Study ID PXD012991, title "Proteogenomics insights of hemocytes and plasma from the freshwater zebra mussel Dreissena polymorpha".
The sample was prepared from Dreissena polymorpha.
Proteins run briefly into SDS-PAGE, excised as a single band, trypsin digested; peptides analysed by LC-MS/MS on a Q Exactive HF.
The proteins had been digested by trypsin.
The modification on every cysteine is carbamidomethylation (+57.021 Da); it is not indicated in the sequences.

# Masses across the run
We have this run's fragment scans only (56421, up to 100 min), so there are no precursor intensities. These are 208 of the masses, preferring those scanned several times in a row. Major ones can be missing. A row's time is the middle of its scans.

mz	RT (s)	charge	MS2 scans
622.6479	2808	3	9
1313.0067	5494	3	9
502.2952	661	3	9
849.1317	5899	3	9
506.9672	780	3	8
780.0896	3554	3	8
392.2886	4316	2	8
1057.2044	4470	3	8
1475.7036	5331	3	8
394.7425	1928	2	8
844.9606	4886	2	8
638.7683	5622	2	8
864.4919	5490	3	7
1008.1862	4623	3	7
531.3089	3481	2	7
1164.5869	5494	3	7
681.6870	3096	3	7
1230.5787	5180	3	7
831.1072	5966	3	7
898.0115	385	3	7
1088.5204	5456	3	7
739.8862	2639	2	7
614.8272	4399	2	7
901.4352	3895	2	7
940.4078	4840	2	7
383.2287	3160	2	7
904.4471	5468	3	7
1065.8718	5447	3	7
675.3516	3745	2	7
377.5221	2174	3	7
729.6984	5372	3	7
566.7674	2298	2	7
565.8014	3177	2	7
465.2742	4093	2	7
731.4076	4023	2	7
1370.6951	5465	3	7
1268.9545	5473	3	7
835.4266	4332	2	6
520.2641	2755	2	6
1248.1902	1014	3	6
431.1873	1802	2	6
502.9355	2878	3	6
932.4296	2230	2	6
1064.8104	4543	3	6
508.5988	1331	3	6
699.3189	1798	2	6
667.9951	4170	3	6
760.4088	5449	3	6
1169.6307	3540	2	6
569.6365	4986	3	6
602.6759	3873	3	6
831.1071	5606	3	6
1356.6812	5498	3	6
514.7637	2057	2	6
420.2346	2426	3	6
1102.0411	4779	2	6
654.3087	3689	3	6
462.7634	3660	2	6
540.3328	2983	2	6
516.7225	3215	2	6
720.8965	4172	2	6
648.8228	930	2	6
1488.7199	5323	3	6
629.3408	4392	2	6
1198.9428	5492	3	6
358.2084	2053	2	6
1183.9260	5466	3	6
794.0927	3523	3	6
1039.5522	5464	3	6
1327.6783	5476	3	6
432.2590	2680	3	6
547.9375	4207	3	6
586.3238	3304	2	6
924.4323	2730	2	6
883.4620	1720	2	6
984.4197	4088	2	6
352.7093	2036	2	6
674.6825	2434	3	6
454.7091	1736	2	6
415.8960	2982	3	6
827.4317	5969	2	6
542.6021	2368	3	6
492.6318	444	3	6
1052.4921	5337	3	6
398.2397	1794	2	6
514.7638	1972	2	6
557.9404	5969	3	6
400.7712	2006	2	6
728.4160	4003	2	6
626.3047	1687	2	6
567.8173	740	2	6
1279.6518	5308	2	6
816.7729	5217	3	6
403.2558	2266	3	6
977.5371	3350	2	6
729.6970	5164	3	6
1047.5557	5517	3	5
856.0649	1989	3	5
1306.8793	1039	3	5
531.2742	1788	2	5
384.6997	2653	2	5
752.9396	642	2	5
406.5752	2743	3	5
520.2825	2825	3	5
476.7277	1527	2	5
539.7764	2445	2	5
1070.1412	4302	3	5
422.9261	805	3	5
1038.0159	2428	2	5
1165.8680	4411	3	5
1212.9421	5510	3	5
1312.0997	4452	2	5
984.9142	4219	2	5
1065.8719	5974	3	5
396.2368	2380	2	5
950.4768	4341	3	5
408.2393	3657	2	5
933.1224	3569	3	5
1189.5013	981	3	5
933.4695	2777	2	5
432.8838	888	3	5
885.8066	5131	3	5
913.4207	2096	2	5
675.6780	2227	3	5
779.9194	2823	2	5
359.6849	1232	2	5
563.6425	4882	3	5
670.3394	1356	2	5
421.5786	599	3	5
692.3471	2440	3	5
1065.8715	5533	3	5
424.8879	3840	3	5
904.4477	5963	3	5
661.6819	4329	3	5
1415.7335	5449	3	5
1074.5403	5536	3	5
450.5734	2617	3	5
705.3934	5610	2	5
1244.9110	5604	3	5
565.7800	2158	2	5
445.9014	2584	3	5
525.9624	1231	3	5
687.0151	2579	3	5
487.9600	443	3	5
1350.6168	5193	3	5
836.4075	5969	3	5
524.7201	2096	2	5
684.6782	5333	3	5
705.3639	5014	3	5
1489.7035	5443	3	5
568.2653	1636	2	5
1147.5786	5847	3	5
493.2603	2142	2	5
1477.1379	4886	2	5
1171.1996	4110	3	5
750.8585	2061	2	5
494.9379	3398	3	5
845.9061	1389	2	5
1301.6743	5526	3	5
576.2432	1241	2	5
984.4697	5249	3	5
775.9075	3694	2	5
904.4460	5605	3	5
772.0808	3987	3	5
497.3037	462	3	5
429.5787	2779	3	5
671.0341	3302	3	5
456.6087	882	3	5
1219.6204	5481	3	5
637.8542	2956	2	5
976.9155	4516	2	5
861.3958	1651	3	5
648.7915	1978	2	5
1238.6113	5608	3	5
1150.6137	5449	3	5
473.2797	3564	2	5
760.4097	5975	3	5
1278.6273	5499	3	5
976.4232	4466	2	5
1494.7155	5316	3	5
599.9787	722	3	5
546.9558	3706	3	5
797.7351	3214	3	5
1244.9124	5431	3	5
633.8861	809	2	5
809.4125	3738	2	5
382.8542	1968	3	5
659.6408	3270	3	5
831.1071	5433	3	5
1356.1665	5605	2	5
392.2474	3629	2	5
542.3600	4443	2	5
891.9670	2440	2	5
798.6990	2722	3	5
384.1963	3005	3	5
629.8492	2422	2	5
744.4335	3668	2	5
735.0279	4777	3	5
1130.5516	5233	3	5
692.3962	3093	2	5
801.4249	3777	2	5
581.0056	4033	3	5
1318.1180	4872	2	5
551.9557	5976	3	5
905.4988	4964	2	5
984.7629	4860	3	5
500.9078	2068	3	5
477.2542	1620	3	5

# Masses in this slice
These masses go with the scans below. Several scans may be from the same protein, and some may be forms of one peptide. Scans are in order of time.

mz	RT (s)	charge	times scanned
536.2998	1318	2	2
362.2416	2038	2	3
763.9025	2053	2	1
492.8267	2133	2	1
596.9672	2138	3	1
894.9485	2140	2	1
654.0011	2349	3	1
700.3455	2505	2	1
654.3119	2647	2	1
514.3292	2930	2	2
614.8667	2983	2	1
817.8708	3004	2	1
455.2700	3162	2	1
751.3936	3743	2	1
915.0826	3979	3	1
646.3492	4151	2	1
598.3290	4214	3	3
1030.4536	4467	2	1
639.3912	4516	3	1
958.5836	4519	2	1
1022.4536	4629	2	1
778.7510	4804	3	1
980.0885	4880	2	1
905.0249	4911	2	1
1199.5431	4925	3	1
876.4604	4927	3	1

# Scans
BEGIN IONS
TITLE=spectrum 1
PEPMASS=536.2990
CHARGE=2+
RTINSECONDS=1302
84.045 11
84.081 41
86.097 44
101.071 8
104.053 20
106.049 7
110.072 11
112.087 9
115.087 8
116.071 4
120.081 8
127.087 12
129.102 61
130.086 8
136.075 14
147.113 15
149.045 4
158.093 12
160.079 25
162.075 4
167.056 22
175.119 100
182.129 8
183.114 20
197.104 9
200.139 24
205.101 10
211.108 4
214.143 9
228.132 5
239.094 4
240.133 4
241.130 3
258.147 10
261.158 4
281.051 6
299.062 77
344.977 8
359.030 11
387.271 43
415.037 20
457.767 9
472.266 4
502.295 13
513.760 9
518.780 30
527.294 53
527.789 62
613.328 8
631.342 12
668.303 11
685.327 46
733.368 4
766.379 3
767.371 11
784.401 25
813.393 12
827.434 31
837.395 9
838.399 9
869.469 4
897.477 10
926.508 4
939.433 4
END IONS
Possible peptides:
1. QVGREDVIR - 99%
Assignments: 84.045 is imm E-18, 86.097 is imm L/I, 101.071 is a1, 112.087 is imm R-17, 158.093 is y1-17, 175.119 is y1, 200.139 is a2, 211.108 is b2-17, 228.132 is b2, 387.271 is y3, 472.266 is y8^2, 502.295 is y4, 527.294 is parent-18^2, 527.789 is parent-17^2, 613.328 is y5-18, 631.342 is y5, 668.303 is b6-17, 685.327 is b6, 766.379 is b7-18, 767.371 is b7-17, 784.401 is b7, 827.434 is y7-17, 897.477 is b8, 926.508 is y8-17

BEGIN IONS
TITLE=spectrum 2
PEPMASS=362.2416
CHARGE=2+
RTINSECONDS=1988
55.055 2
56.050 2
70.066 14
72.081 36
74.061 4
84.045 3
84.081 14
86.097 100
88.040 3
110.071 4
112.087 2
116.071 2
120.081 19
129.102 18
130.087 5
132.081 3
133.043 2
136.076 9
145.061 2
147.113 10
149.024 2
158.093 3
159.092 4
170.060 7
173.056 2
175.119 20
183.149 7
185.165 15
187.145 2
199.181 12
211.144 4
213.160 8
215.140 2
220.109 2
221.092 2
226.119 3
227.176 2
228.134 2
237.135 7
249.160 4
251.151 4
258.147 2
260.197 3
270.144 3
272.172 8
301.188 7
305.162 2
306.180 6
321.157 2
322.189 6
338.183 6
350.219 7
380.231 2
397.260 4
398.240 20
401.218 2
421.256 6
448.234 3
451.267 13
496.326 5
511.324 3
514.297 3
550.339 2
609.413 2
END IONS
Possible peptides:
1. IVIPPGK - 50%
Assignments: 70.066 is imm P, 72.081 is imm V, 84.081 is imm K-17, 86.097 is imm L/I, 129.102 is y1-18, 130.087 is y1-17, 147.113 is y1, 183.149 is IP-28 internal, 185.165 is a2, 211.144 is IP internal, 213.160 is b2, 301.188 is y3, 380.231 is y4-18, 398.240 is y4, 511.324 is y5

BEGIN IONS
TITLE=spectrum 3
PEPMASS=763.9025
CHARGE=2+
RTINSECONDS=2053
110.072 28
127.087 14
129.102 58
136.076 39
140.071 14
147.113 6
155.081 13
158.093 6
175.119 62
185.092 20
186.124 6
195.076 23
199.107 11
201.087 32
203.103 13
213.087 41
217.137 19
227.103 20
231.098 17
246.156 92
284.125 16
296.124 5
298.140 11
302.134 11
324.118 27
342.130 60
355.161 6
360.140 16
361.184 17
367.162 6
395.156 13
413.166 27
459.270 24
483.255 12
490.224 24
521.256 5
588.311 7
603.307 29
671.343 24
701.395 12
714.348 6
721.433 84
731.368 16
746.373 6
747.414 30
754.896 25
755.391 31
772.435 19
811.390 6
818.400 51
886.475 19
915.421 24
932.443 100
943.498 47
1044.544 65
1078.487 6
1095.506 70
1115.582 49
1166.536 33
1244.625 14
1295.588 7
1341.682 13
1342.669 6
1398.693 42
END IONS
Possible peptides:
1. KGPEATGNALENGLR - 99%
Assignments: 158.093 is y1-17, 175.119 is y1, 186.124 is b2, 284.125 is GPE internal, 298.140 is PEA internal, 302.134 is EAT internal, 355.161 is GPEA internal, 459.270 is y4, 483.255 is b5, 588.311 is y5, 671.343 is y13^2, 701.395 is y6, 754.896 is parent-18^2, 755.391 is parent-17^2, 772.435 is y7, 886.475 is y8, 943.498 is y9, 1044.544 is y10, 1115.582 is y11, 1244.625 is y12, 1341.682 is y13, 1398.693 is y14
Probably co-isolated: ETEAYNSQIEDAR (2+, m/z 763.34): 231.098 is b2, 246.156 is y2, 360.140 is b3, 361.184 is y3, 490.224 is y4, 603.307 is y5, 731.368 is y6, 818.400 is y7, 932.443 is y8, 1095.506 is y9, 1295.588 is y11

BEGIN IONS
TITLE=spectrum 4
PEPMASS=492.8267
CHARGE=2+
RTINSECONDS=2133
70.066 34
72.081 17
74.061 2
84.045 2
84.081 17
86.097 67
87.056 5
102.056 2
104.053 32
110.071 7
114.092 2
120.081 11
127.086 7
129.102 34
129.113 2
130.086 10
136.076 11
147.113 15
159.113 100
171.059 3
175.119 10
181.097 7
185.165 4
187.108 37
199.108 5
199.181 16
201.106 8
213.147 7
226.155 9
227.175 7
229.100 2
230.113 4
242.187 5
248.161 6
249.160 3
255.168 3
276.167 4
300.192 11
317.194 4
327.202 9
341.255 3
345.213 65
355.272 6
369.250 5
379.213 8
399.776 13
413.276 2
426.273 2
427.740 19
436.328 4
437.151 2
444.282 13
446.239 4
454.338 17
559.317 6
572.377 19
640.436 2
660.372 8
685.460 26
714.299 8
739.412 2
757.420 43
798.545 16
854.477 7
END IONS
Possible peptides:
1. SVIIKVPTK - 99%
Assignments: 70.066 is imm P, 72.081 is imm V, 74.061 is imm T, 84.081 is imm K-17, 86.097 is imm L/I, 129.102 is y1-18, 130.086 is y1-17, 147.113 is y1, 159.113 is a2, 181.097 is PT-18 internal, 187.108 is b2, 199.108 is PT internal, 199.181 is II-28 internal, 227.175 is II internal, 242.187 is IK internal, 248.161 is y2, 300.192 is b3, 327.202 is y3-18, 341.255 is IKV internal, 345.213 is y3, 355.272 is IIK internal, 369.250 is b7^2, 399.776 is y7^2, 413.276 is b4, 426.273 is y4-18, 444.282 is y4, 454.338 is VIIK internal, 572.377 is y5, 640.436 is b6, 685.460 is y6, 798.545 is y7
Probably co-isolated: MPPTIEAAR (2+, m/z 493.26): 175.119 is y1, 229.100 is b2, 317.194 is y3, 446.239 is y4, 559.317 is y5, 660.372 is y6, 757.420 is y7, 854.477 is y8

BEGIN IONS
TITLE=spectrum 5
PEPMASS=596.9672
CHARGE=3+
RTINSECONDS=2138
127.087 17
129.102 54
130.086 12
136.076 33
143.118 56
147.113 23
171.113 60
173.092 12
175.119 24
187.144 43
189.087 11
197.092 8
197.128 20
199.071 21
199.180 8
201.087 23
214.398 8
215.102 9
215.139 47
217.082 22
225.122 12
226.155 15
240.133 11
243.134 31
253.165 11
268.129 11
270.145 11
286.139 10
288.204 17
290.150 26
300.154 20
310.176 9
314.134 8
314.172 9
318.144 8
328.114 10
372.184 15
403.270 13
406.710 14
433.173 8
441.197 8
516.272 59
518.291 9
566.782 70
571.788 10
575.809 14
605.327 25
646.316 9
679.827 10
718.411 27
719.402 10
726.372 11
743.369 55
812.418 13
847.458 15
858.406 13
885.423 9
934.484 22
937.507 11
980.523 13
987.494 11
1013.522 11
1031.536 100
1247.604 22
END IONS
Possible peptides:
1. VAELESEPSELSDQKK - 99%
Assignments: 129.102 is y1-18, 130.086 is y1-17, 143.118 is a2, 147.113 is y1, 171.113 is b2, 300.154 is b3, 314.134 is SEP internal, 314.172 is AEL internal, 403.270 is y3, 516.272 is y9^2, 518.291 is y4, 571.788 is y10-18^2, 605.327 is y5, 679.827 is y12-18^2, 718.411 is y6, 847.458 is y7, 934.484 is y8, 1013.522 is y9-18, 1031.536 is y9, 1247.604 is y11

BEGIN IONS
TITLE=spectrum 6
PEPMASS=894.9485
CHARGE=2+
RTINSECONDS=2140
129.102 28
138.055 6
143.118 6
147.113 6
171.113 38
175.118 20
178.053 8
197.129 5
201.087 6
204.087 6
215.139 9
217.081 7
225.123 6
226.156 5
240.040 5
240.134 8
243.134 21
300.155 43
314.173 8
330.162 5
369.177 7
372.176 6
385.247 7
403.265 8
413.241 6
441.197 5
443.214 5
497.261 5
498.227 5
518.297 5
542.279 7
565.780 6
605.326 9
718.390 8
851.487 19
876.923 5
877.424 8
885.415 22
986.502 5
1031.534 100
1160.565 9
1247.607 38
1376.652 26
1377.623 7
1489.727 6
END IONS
Same neutral mass as scan 5, in a different charge state and at about the same time. Recurring here: that scan's b2, b3, y1, y3, y4, y5, y9 and y11.
Possible peptides:
1. VAELESEPSELSDQKK - 99%
Assignments: 129.102 is y1-18, 143.118 is a2, 147.113 is y1, 171.113 is b2, 201.087 is AE internal, 215.139 is EL-28 internal, 217.081 is ES internal, 225.123 is EL-18 internal, 243.134 is EL internal, 300.155 is b3, 314.173 is AEL internal, 372.176 is ELE internal, 385.247 is a4, 403.265 is y3, 413.241 is b4, 443.214 is AELE internal, 518.297 is y4, 542.279 is b5, 605.326 is y5, 1031.534 is y9, 1160.565 is y10, 1247.607 is y11, 1376.652 is y12, 1489.727 is y13

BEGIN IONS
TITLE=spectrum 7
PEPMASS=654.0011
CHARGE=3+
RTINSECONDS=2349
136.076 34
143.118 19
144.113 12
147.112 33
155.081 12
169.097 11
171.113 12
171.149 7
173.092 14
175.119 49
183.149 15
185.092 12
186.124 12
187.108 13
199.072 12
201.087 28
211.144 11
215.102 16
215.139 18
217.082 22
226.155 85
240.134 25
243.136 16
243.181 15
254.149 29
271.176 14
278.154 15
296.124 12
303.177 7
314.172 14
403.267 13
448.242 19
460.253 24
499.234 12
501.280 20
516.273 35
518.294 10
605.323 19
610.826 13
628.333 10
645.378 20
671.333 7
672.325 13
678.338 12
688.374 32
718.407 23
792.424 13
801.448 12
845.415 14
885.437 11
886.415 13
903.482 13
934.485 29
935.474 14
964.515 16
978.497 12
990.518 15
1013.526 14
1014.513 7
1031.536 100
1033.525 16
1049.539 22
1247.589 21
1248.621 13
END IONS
Compared with scan 6, the neutral mass is about 171.10 Da heavier. Recurring here: scan 6's y1, y3, y4, y5 and y9.
Possible peptides:
1. K[+43.0058]VAELESEPSELSDQKK - 75%
2. [+43.0058]-KVAELESEPSELSDQKK - 10%
The doubt is over which residue is modified.
Assignments for the leading candidate: 144.113 is a1, 147.112 is y1, 243.181 is a2, 254.149 is b2-17, 271.176 is b2, 314.172 is AEL internal, 403.267 is y3, 516.273 is y9^2, 518.294 is y4, 605.323 is y5, 678.338 is b12^2, 718.407 is y6, 845.415 is y15^2, 934.485 is y8, 1013.526 is y9-18, 1014.513 is y9-17, 1031.536 is y9

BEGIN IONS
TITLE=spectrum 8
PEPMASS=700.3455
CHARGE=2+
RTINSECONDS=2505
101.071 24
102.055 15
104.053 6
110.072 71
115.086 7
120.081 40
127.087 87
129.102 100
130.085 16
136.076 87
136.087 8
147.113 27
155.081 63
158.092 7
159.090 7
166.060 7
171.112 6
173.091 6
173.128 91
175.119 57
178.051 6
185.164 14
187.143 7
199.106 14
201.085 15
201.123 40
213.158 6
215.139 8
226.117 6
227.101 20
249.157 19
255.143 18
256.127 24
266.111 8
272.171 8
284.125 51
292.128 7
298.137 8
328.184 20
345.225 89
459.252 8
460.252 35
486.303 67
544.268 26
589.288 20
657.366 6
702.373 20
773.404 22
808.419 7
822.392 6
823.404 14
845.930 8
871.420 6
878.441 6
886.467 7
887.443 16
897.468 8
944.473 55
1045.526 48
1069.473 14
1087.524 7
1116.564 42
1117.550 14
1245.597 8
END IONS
Possible peptides:
1. GPEATGNALEN[+0.9840]GLR - 99%
Assignments: 102.055 is imm E, 127.087 is a2, 155.081 is b2, 158.092 is y1-17, 171.112 is GL internal, 173.091 is AT internal, 175.119 is y1, 199.106 is PE-28 internal, 201.085 is EA internal, 227.101 is PE internal, 256.127 is a3, 266.111 is b3-18, 284.125 is b3, 298.137 is PEA internal, 345.225 is y3, 460.252 is y4, 589.288 is y5, 702.373 is y6, 773.404 is y7, 887.443 is y8, 944.473 is y9, 1045.526 is y10, 1116.564 is y11, 1245.597 is y12

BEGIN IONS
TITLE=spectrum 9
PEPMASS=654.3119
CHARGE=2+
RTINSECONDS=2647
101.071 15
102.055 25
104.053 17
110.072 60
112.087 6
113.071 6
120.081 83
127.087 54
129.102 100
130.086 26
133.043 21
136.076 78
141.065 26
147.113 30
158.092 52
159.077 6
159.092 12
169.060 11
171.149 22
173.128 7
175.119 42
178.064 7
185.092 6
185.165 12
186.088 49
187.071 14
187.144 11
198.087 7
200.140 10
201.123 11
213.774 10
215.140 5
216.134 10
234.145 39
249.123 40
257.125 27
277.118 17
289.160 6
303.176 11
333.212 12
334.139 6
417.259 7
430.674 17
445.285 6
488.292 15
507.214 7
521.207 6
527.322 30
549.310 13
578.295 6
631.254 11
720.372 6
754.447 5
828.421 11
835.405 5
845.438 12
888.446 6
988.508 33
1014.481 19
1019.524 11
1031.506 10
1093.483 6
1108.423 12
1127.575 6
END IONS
Possible peptides:
1. FEGEDELAAK[+43.0058]R - 90%
Assignments: 102.055 is imm E, 112.087 is imm R-17, 120.081 is imm F, 158.092 is y1-17, 175.119 is y1, 249.123 is a2, 277.118 is b2, 334.139 is b3, 417.259 is y3, 488.292 is y4, 828.421 is y7-17, 845.438 is y7, 1014.481 is y9-17, 1031.506 is y9

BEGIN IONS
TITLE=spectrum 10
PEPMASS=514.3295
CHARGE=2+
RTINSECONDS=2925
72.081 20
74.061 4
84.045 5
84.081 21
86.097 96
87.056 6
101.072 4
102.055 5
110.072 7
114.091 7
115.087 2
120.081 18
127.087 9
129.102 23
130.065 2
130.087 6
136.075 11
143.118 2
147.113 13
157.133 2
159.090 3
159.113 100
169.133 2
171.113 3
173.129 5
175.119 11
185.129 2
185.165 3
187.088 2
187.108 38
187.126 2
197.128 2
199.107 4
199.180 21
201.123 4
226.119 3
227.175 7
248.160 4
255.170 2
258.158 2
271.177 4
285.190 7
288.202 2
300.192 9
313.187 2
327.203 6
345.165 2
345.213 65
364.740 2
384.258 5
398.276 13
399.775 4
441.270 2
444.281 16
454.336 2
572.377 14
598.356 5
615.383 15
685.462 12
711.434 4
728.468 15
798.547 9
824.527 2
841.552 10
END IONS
Compared with scan 4, this peptide measures about 43.01 Da heavier. Recurring here: that scan's b2, b3, y1, y2, y3 and y4. Shifted by that mass: that scan's y5 to 615.383, y6 to 728.468, y7 to 841.552.
Possible peptides:
1. SVIIK[+43.0058]VPTK - 90%
Assignments: 72.081 is imm V, 74.061 is imm T, 84.081 is imm K-17, 86.097 is imm L/I, 129.102 is y1-18, 130.087 is y1-17, 147.113 is y1, 159.113 is a2, 169.133 is VP-28 internal, 171.113 is PT-28 internal, 187.108 is b2, 197.128 is VP internal, 199.107 is PT internal, 199.180 is II-28 internal, 227.175 is II internal, 248.160 is y2, 271.177 is K[+43.0058]V internal, 285.190 is IK[+43.0058] internal, 300.192 is b3, 327.203 is y3-18, 345.213 is y3, 364.740 is y6^2, 384.258 is IK[+43.0058]V internal, 398.276 is IIK[+43.0058] internal, 444.281 is y4, 598.356 is y5-17, 615.383 is y5, 711.434 is y6-17, 728.468 is y6, 824.527 is y7-17, 841.552 is y7

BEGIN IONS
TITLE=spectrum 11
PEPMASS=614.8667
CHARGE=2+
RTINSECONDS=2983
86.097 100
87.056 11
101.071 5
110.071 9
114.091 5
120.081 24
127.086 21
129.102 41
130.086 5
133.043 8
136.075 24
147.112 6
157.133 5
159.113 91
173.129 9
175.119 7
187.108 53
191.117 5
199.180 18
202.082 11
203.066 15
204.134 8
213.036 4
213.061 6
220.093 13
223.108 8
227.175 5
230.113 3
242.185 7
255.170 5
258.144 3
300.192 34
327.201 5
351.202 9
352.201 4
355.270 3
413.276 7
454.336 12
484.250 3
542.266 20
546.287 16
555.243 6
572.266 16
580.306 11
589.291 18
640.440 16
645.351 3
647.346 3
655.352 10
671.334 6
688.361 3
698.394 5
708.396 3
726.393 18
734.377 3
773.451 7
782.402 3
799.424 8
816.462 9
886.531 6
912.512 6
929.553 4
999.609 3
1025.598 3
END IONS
Relative to scan 10, this peptide measures about 201.07 Da heavier. Shared peaks include scan 10's b2 and b3. Shifted by that mass: that scan's y5 to 816.462 (y7 here).
Possible peptides:
1. SVIIKVPTK[+43.0058]NS - 90%
Assignments: 86.097 is imm L/I, 87.056 is imm N, 159.113 is a2, 187.108 is b2, 199.180 is II-28 internal, 202.082 is y2-18, 203.066 is y2-17, 220.093 is y2, 227.175 is II internal, 242.185 is IK internal, 300.192 is b3, 355.270 is IIK internal, 413.276 is b4, 454.336 is VIIK internal, 484.250 is PTK[+43.0058]N internal, 572.266 is y5-17, 589.291 is y5, 640.440 is b6, 671.334 is y6-17, 688.361 is y6, 799.424 is y7-17, 816.462 is y7, 912.512 is y8-17, 1025.598 is y9-17

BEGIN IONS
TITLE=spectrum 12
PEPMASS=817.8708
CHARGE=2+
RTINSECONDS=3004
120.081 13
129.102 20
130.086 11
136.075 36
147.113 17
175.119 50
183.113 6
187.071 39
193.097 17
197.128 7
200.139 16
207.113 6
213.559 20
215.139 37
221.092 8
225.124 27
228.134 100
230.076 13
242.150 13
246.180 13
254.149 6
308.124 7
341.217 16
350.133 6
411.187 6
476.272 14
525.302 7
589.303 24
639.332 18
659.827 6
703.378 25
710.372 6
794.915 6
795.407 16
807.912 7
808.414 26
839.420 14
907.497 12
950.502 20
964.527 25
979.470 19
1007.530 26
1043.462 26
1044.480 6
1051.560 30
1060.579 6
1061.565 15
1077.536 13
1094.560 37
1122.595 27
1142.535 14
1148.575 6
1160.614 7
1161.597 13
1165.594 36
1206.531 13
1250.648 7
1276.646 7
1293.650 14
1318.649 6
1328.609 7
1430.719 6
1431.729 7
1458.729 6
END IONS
Possible peptides:
1. ELGEYGM[+15.9949]EAYTEVK - 99%
Assignments: 129.102 is y1-18, 130.086 is y1-17, 136.075 is imm Y, 147.113 is y1, 215.139 is a2, 225.124 is b2-18, 246.180 is y2, 350.133 is GEY internal, 411.187 is b4-18, 476.272 is y4, 639.332 is y5, 710.372 is y6, 839.420 is y7, 979.470 is y9-64, 1043.462 is y9, 1142.535 is y10-64, 1206.531 is y10

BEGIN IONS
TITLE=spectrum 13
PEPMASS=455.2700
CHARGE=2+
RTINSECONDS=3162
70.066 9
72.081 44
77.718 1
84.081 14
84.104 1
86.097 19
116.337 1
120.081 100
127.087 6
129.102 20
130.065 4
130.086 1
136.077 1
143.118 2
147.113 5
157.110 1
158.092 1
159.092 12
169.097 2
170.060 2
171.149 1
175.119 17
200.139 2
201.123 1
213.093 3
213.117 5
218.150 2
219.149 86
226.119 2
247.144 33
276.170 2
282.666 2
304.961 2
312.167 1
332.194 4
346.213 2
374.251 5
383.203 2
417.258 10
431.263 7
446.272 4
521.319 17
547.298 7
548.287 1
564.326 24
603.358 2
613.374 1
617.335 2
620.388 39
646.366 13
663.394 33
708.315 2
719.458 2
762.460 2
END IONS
Possible peptides:
1. FVVFAK[+43.0058]R - 45%
Assignments: 72.081 is imm V, 120.081 is imm F, 157.110 is y1-18, 158.092 is y1-17, 175.119 is y1, 219.149 is a2, 247.144 is b2, 282.666 is y4^2, 332.194 is y5^2, 346.213 is b3, 417.258 is y3, 446.272 is parent-18^2, 547.298 is y4-17, 564.326 is b5, 646.366 is y5-17, 663.394 is y5, 762.460 is y6

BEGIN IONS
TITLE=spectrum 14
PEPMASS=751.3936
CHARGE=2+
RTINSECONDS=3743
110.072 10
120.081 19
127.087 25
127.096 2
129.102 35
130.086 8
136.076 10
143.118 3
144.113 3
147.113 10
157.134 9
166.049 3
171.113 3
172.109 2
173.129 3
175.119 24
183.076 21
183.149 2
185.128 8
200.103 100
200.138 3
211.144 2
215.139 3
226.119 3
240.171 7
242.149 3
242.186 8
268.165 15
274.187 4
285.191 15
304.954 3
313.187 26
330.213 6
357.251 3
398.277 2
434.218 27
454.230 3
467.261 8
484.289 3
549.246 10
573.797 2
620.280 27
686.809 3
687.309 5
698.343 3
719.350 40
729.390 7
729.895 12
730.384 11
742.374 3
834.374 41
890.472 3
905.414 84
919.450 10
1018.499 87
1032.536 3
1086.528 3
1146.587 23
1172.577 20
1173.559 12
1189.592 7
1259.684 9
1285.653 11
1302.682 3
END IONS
Possible peptides:
1. AQIK[+43.0058]LADVADCVR - 90%
Assignments: 143.118 is VA-28 internal, 157.134 is LA-28 internal, 171.113 is VA internal, 172.109 is a2, 175.119 is y1, 183.076 is b2-17, 185.128 is LA internal, 200.103 is b2, 242.149 is QI internal, 274.187 is y2, 285.191 is a3, 313.187 is b3, 398.277 is IK[+43.0058]L internal, 434.218 is y3, 467.261 is b4-17, 484.289 is b4, 549.246 is y4, 620.280 is y5, 719.350 is y6, 834.374 is y7, 905.414 is y8, 1018.499 is y9, 1172.577 is y10-17, 1189.592 is y10, 1285.653 is y11-17, 1302.682 is y11

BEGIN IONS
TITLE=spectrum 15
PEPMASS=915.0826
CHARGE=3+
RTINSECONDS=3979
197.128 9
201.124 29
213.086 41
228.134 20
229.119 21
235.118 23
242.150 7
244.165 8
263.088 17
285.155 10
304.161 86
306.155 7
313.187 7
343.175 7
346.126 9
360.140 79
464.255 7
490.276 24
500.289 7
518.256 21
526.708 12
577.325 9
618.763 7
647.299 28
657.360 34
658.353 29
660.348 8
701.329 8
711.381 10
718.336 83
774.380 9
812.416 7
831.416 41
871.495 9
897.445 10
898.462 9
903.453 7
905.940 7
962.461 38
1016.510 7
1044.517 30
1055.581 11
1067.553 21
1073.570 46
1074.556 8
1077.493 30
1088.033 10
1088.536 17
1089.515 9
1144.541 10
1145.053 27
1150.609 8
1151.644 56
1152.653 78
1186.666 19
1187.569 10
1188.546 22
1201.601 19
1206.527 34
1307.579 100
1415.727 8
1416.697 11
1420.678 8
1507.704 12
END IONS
Possible peptides:
1. IAPHAPSEGDNM[+15.9949]SITEDMIAEVDER - 99%
Assignments: 304.161 is y2, 306.155 is APH internal, 346.126 is TED internal, 490.276 is b5, 518.256 is y4, 618.763 is b12^2, 647.299 is y5, 718.336 is y6, 831.416 is y7, 962.461 is y8, 1077.493 is y9, 1206.527 is y10, 1307.579 is y11, 1420.678 is y12, 1507.704 is y13

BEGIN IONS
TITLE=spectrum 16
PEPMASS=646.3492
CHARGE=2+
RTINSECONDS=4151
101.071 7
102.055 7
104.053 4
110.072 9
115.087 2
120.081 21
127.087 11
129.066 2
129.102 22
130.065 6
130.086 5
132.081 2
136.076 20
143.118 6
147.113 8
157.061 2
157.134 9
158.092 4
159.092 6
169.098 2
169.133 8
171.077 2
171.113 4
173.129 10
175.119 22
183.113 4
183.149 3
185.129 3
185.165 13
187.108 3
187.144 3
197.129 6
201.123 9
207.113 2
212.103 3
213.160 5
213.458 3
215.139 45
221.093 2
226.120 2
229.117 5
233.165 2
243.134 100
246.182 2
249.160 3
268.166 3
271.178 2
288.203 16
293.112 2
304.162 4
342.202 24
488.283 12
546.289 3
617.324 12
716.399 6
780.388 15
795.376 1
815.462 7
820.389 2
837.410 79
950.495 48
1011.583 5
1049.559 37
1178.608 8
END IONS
Possible peptides:
1. IEVLGYEAELR - 99%
Assignments: 102.055 is imm E, 136.076 is imm Y, 143.118 is LG-28 internal, 158.092 is y1-17, 171.113 is LG internal, 175.119 is y1, 185.165 is VL-28 internal, 201.123 is EV-28 internal, 213.160 is VL internal, 215.139 is a2, 221.093 is GY internal, 229.117 is EV internal, 243.134 is b2, 271.178 is y2-17, 288.203 is y2, 293.112 is YE internal, 342.202 is b3, 488.283 is y4, 617.324 is y5, 780.388 is y6, 820.389 is y7-17, 837.410 is y7, 950.495 is y8, 1049.559 is y9, 1178.608 is y10

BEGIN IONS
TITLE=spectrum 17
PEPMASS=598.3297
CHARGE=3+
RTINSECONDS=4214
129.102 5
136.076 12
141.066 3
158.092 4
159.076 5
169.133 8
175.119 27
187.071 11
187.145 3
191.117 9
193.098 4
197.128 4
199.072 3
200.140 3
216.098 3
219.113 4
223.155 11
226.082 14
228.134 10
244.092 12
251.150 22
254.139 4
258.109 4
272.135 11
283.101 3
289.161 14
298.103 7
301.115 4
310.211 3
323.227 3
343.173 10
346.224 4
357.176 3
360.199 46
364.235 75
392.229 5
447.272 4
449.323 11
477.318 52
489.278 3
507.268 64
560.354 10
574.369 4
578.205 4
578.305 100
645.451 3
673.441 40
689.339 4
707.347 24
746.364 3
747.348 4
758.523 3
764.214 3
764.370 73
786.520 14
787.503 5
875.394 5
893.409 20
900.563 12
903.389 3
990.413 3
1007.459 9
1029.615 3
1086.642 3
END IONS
Possible peptides:
1. LLHLPVLNEGEAFANR - 99%
Assignments: 158.092 is y1-17, 159.076 is EG-28 internal, 169.133 is PV-28 internal, 175.119 is y1, 187.071 is EG internal, 191.117 is AF-28 internal, 197.128 is PV internal, 200.140 is LN-28 internal, 216.098 is NE-28 internal, 219.113 is AF internal, 223.155 is LH-28 internal, 226.082 is NE-18 internal, 228.134 is LN internal, 244.092 is NE internal, 251.150 is LH internal, 254.139 is y4^2, 258.109 is GEA internal, 272.135 is y2-17, 283.101 is NEG-18 internal, 289.161 is y2, 301.115 is NEG internal, 310.211 is LPV internal, 343.173 is y3-17, 346.224 is b3-18, 357.176 is LNE internal, 360.199 is y3, 364.235 is b3, 447.272 is HLPV internal, 449.323 is a4, 477.318 is b4, 507.268 is y4, 574.369 is b5, 578.305 is y5, 673.441 is b6, 689.339 is y6-18, 707.347 is y6, 746.364 is y7-18, 747.348 is y7-17, 764.370 is y7, 786.520 is b7, 875.394 is y8-18, 893.409 is y8, 900.563 is b8, 990.413 is y9-17, 1007.459 is y9, 1029.615 is b9, 1086.642 is b10

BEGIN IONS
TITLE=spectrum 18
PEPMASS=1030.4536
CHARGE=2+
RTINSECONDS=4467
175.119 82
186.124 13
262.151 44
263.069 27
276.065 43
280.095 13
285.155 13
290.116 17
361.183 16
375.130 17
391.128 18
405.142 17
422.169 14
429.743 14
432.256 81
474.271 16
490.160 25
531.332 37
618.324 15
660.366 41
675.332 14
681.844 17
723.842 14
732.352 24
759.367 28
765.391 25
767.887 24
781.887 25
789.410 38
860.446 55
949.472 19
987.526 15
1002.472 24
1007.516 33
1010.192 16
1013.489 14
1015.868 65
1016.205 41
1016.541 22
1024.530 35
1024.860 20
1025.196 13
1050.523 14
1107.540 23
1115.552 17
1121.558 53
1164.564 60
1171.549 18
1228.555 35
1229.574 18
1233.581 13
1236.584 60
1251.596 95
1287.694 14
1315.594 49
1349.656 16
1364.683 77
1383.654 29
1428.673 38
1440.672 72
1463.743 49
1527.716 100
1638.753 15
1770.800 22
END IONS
Possible peptides:
1. AAM[+15.9949]DQSGFDNFAEEVGISR - 99%
Assignments: 175.119 is y1, 262.151 is y2, 290.116 is b3, 391.128 is M[+15.9949]DQ internal, 405.142 is b4, 432.256 is y4, 660.366 is y6, 789.410 is y7, 860.446 is y8, 1007.516 is y9, 1121.558 is y10, 1236.584 is y11, 1383.654 is y12, 1440.672 is y13, 1527.716 is y14, 1638.753 is y15-17, 1770.800 is y16

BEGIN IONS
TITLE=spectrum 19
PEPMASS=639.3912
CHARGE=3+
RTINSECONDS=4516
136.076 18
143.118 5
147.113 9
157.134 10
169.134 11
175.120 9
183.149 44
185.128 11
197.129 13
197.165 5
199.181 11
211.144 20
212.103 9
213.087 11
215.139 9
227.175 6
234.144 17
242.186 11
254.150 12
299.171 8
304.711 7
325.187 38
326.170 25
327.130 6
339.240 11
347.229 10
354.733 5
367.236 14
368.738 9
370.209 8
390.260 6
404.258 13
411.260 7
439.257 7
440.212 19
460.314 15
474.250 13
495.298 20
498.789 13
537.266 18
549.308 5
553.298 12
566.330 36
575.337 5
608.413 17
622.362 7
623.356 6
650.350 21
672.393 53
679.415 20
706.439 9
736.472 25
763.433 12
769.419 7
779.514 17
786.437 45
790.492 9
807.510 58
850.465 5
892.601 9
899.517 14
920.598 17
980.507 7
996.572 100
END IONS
Possible peptides:
1. KIPVGLQALPINPDIISK - 99%
Assignments: 147.113 is y1, 157.134 is AL-28 internal, 169.134 is PV-28 internal, 185.128 is AL internal, 197.129 is PV internal, 199.181 is II-28 internal, 211.144 is b4-17^2, 212.103 is NP internal, 213.087 is PD internal, 227.175 is II internal, 234.144 is y2, 242.186 is b2, 254.150 is PVG internal, 299.171 is GLQ internal, 304.711 is b6^2, 325.187 is PIN internal, 326.170 is PDI internal, 327.130 is NPD internal, 339.240 is b3, 347.229 is y3, 367.236 is IPVG internal, 368.738 is b7^2, 370.209 is GLQA internal, 404.258 is b8^2, 439.257 is PDII internal, 440.212 is INPD internal, 460.314 is y4, 498.789 is y9^2, 537.266 is PINPD internal, 566.330 is PVGLQA internal, 575.337 is y5, 608.413 is b6, 650.350 is PINPDI internal, 672.393 is y6, 736.472 is b7, 769.419 is y7-17, 779.514 is a8, 786.437 is y7, 790.492 is b8-17, 807.510 is b8, 892.601 is a9, 899.517 is y8, 920.598 is b9, 996.572 is y9

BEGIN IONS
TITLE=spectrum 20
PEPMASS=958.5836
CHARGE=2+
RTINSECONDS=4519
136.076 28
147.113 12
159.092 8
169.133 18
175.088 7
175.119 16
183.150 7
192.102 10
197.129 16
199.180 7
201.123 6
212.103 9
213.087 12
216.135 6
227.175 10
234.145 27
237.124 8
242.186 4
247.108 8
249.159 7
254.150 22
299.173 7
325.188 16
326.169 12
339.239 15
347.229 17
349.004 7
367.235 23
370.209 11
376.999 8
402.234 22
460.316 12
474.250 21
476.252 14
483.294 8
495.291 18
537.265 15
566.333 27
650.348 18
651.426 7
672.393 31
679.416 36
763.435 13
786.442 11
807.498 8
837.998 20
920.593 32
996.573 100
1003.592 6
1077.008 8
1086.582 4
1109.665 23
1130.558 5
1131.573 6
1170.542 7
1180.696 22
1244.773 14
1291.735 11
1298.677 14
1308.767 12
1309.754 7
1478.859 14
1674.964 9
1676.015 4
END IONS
Same neutral mass as scan 19, at another charge and at about the same time. Recurring here: scan 19's b9, y1, y2, y3, y4, y6, y7 and y9.
Possible peptides:
1. KIPVGLQALPINPDIISK - 99%
Assignments: 147.113 is y1, 169.133 is PV-28 internal, 197.129 is PV internal, 199.180 is II-28 internal, 201.123 is IS internal, 212.103 is NP internal, 213.087 is PD internal, 216.135 is y2-18, 227.175 is II internal, 234.145 is y2, 242.186 is b2, 254.150 is PVG internal, 299.173 is GLQ internal, 325.188 is PIN internal, 326.169 is PDI internal, 339.239 is b3, 347.229 is y3, 367.235 is IPVG internal, 370.209 is GLQA internal, 460.316 is y4, 495.291 is PVGLQ internal, 537.265 is PINPD internal, 566.333 is PVGLQA internal, 650.348 is PINPDI internal, 672.393 is y6, 786.442 is y7, 837.998 is y16^2, 920.593 is b9, 996.573 is y9, 1109.665 is y10, 1180.696 is y11, 1244.773 is b12, 1291.735 is y12-17, 1478.859 is y14

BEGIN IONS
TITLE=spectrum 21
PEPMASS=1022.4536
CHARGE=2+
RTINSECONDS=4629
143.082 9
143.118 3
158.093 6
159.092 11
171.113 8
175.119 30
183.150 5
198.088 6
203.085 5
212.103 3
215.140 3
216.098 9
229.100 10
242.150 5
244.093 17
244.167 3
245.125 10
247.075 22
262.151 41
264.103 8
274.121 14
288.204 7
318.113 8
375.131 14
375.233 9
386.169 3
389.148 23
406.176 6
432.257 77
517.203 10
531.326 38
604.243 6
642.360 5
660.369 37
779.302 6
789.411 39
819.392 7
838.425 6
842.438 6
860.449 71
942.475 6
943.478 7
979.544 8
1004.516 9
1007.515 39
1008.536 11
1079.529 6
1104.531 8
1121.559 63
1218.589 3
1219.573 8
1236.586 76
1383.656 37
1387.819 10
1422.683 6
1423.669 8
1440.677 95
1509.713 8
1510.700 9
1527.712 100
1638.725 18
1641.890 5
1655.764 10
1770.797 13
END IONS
Relative to scan 18, the neutral mass is about 16.00 Da lighter. Recurring here: that scan's y8, y9, y10, y11, y12, y13, y14 and y16. Moved by the same mass: that scan's b3 to 274.121, b4 to 389.148.
Possible peptides:
1. AAMDQSGFDNFAEEVGISR - 99%
Assignments: 143.082 is b2, 143.118 is GI-28 internal, 158.093 is y1-17, 171.113 is GI internal, 175.119 is y1, 198.088 is QS-18 internal, 203.085 is AM internal, 216.098 is QS internal, 244.093 is DQ internal, 245.125 is y2-17, 247.075 is MD internal, 262.151 is y2, 274.121 is b3, 318.113 is AMD internal, 375.131 is MDQ internal, 375.233 is y3, 389.148 is b4, 432.257 is y4, 517.203 is b5, 531.326 is y5, 604.243 is b6, 642.360 is y6-18, 660.369 is y6, 789.411 is y7, 842.438 is y8-18, 860.449 is y8, 1007.515 is y9, 1104.531 is y10-17, 1121.559 is y10, 1236.586 is y11, 1383.656 is y12, 1440.677 is y13, 1527.712 is y14, 1655.764 is y15, 1770.797 is y16

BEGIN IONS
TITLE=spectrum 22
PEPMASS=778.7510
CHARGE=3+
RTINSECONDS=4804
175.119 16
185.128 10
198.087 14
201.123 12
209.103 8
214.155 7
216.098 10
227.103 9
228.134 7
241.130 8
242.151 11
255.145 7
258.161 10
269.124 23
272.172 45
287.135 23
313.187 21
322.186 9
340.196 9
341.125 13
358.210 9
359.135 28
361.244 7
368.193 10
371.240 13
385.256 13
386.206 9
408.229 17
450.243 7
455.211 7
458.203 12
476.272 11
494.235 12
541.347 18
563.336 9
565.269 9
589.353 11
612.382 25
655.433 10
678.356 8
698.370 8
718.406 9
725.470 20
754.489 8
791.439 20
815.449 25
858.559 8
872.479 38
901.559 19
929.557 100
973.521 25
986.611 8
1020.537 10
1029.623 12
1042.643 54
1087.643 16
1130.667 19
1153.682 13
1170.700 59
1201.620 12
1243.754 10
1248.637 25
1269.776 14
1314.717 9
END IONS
Possible peptides:
1. GDWVILAHQLDITGPEIDTIK - 99%
Assignments: 322.186 is LAH internal, 341.125 is b3-18, 359.135 is b3, 361.244 is y3, 408.229 is y7^2, 450.243 is LAHQ internal, 455.211 is PEID internal, 458.203 is b4, 476.272 is y4, 494.235 is HQLD internal, 589.353 is y5, 815.449 is y7, 872.479 is y8, 973.521 is y9, 1248.637 is b11, 1314.717 is y12

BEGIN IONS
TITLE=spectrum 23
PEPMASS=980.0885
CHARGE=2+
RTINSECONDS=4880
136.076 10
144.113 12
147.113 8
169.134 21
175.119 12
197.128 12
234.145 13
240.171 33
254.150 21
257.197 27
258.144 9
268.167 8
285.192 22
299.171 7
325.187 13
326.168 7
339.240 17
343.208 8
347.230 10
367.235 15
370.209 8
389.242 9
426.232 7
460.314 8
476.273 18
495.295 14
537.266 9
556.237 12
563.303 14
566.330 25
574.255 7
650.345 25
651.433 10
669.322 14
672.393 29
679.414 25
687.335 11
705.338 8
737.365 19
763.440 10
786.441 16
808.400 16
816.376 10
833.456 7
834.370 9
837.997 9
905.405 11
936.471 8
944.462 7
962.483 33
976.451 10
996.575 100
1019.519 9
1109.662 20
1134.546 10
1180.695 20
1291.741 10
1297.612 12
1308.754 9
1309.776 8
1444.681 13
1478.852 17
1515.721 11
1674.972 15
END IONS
Compared with scan 20, the neutral mass is about 43.01 Da heavier. Shared peaks include that scan's y4, y6, y7, y9, y10, y11, y14 and y16^2. Moved by the same mass: that scan's b2 to 285.192.
Possible peptides:
1. K[+43.0058]IPVGLQALPINPDIISK - 85%
Assignments: 144.113 is a1, 147.113 is y1, 234.145 is y2, 254.150 is PVG internal, 257.197 is a2, 268.167 is b2-17, 285.192 is b2, 299.171 is GLQ internal, 325.187 is PIN internal, 347.230 is y3, 367.235 is IPVG internal, 370.209 is GLQA internal, 460.314 is y4, 495.295 is PVGLQ internal, 537.266 is PINPD internal, 566.330 is PVGLQA internal, 672.393 is y6, 786.441 is y7, 837.997 is y16^2, 996.575 is y9, 1109.662 is y10, 1180.695 is y11, 1308.754 is y12, 1478.852 is y14, 1674.972 is y16

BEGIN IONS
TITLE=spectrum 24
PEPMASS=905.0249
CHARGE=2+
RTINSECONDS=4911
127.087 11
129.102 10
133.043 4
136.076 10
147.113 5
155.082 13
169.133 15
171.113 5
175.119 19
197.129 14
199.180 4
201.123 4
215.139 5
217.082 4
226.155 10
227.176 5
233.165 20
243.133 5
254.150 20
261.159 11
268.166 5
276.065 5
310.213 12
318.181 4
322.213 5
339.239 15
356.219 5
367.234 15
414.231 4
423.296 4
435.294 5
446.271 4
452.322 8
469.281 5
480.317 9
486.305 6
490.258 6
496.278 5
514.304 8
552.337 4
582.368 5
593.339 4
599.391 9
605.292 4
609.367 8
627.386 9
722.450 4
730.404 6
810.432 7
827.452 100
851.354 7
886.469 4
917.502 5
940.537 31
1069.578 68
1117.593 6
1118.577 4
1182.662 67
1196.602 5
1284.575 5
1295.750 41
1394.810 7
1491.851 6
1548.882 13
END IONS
Possible peptides:
1. FLGPVLIEIPHFASLR - 99%
Assignments: 127.087 is GP-28 internal, 155.082 is GP internal, 169.133 is PV-28 internal, 171.113 is LG internal, 175.119 is y1, 197.129 is PV internal, 199.180 is LI-28 internal, 201.123 is SL internal, 215.139 is IE-28 internal, 227.176 is LI internal, 233.165 is a2, 243.133 is IE internal, 254.150 is GPV internal, 261.159 is b2, 268.166 is LGP internal, 310.213 is PVL internal, 318.181 is b3, 356.219 is LIE internal, 367.234 is LGPV internal, 423.296 is PVLI internal, 446.271 is y4, 486.305 is a5, 514.304 is b5, 552.337 is PVLIE internal, 593.339 is y5, 599.391 is a6, 627.386 is b6, 730.404 is y6, 810.432 is y7-17, 827.452 is y7, 940.537 is y8, 1069.578 is y9, 1182.662 is y10, 1295.750 is y11, 1394.810 is y12, 1491.851 is y13, 1548.882 is y14

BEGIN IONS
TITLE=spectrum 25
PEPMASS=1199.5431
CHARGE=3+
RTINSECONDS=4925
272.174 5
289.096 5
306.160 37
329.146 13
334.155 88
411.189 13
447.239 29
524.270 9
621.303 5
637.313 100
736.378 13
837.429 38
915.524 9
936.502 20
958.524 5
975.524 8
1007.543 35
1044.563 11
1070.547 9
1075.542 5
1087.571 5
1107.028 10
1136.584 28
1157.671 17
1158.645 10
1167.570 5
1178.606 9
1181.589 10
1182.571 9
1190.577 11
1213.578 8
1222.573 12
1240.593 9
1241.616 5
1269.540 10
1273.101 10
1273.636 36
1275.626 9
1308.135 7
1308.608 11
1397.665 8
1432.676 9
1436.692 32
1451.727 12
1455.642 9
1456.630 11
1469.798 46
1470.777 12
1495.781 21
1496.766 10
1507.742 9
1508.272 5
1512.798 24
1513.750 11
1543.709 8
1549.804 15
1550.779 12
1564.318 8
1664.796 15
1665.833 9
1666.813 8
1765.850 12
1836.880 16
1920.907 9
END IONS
Possible peptides:
1. FWLMDCQATTESAAM[+15.9949]ATDIYHEAVTVPYMAR isolated at M+1 - 90%
2. FWLM[+15.9949]DCQATTESAAMATDIYHEAVTVPYMAR isolated at M+1 - 5%
The doubt is over which residue is modified.
Assignments for the leading candidate: 289.096 is CQ internal, 306.160 is a2, 334.155 is b2, 447.239 is b3, 637.313 is y5, 736.378 is y6, 837.429 is y7, 936.502 is y8, 1007.543 is y9, 1107.028 is y20^2, 1136.584 is y10, 1273.636 is y11, 1308.135 is y24^2, 1436.692 is y12, 1549.804 is y13, 1664.796 is y14, 1765.850 is y15, 1836.880 is y16

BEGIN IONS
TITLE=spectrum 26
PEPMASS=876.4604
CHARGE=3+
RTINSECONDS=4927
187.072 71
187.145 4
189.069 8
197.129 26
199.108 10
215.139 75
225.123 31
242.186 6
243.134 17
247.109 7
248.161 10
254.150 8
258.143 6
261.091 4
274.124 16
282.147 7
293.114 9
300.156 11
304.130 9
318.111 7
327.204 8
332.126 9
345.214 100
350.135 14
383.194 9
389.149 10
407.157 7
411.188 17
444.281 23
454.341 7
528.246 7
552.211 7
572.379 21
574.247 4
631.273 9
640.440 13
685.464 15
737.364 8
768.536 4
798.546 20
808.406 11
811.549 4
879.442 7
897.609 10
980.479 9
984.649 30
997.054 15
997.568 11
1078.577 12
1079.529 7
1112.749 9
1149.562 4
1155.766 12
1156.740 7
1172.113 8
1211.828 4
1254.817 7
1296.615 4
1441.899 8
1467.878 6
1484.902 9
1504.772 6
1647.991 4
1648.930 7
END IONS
Possible peptides: no confident match

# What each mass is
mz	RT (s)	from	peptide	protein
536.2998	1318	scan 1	QVGREDVIR	Ankyrin (A0A9D4RI74)
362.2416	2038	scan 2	IVIPPGK (uncertain)	Ankyrin (A0A9D4RI74), if the peptide is right
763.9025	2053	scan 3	KGPEATGNALENGLR	Ankyrin (A0A9D4RI74)
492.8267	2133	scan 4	SVIIKVPTK	aldehyde dehydrogenase (NAD(+)) (A0A9D4HA63)
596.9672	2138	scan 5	VAELESEPSELSDQKK	Ankyrin (A0A9D4RI74)
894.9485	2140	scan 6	VAELESEPSELSDQKK	Ankyrin (A0A9D4RI74)
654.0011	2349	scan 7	K[+43.0058]VAELESEPSELSDQKK (site uncertain)	Ankyrin (A0A9D4RI74)
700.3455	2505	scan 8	GPEATGNALEN[+0.9840]GLR	Ankyrin (A0A9D4RI74)
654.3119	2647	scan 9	FEGEDELAAK[+43.0058]R	Ankyrin (A0A9D4RI74)
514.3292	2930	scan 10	SVIIK[+43.0058]VPTK	aldehyde dehydrogenase (NAD(+)) (A0A9D4HA63)
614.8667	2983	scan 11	SVIIKVPTK[+43.0058]NS	aldehyde dehydrogenase (NAD(+)) (A0A9D4HA63)
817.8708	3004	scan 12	ELGEYGM[+15.9949]EAYTEVK	aldehyde dehydrogenase (NAD(+)) (A0A9D4HA63)
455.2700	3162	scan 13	FVVFAK[+43.0058]R (only a guess)	Ankyrin (A0A9D4RI74), if the peptide is right
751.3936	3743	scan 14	AQIK[+43.0058]LADVADCVR	Ankyrin (A0A9D4RI74)
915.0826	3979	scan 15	IAPHAPSEGDNM[+15.9949]SITEDMIAEVDER	Ankyrin (A0A9D4RI74)
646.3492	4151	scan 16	IEVLGYEAELR	Ankyrin (A0A9D4RI74)
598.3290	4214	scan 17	LLHLPVLNEGEAFANR	Ankyrin (A0A9D4RI74)
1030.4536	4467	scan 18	AAM[+15.9949]DQSGFDNFAEEVGISR	Ankyrin (A0A9D4RI74)
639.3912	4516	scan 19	KIPVGLQALPINPDIISK	Ankyrin (A0A9D4RI74)
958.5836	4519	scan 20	KIPVGLQALPINPDIISK	Ankyrin (A0A9D4RI74)
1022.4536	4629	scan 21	AAMDQSGFDNFAEEVGISR	Ankyrin (A0A9D4RI74)
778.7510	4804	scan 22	GDWVILAHQLDITGPEIDTIK	Ankyrin (A0A9D4RI74)
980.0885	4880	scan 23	K[+43.0058]IPVGLQALPINPDIISK	Ankyrin (A0A9D4RI74)
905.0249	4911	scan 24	FLGPVLIEIPHFASLR	Ankyrin (A0A9D4RI74)
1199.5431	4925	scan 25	FWLMDCQATTESAAM[+15.9949]ATDIYHEAVTVPYMAR isolated at M+1 (site uncertain)	Ankyrin (A0A9D4RI74)
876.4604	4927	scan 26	not assigned	-

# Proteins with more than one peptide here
- Scans 1, 3, 5, 6, 7, 8, 9, 14, 15, 16, 17, 18, 19, 20, 21, 22, 23, 24 and 25: 15 peptides of Ankyrin (DPMN_032705, A0A9D4RI74). These scans cover residues 54-69, 80-95, 144-154, 207-224, 315-345, 510-543, 564-587, 607-625, 666-690, 692-708 and 764-774 of its 1336 residues. Scans 2 and 13 may belong here too.
- Scans 4, 10, 11 and 12: 3 peptides of aldehyde dehydrogenase (NAD(+)) (DPMN_103504, A0A9D4HA63). These scans cover residues 496-520 of its 520 residues.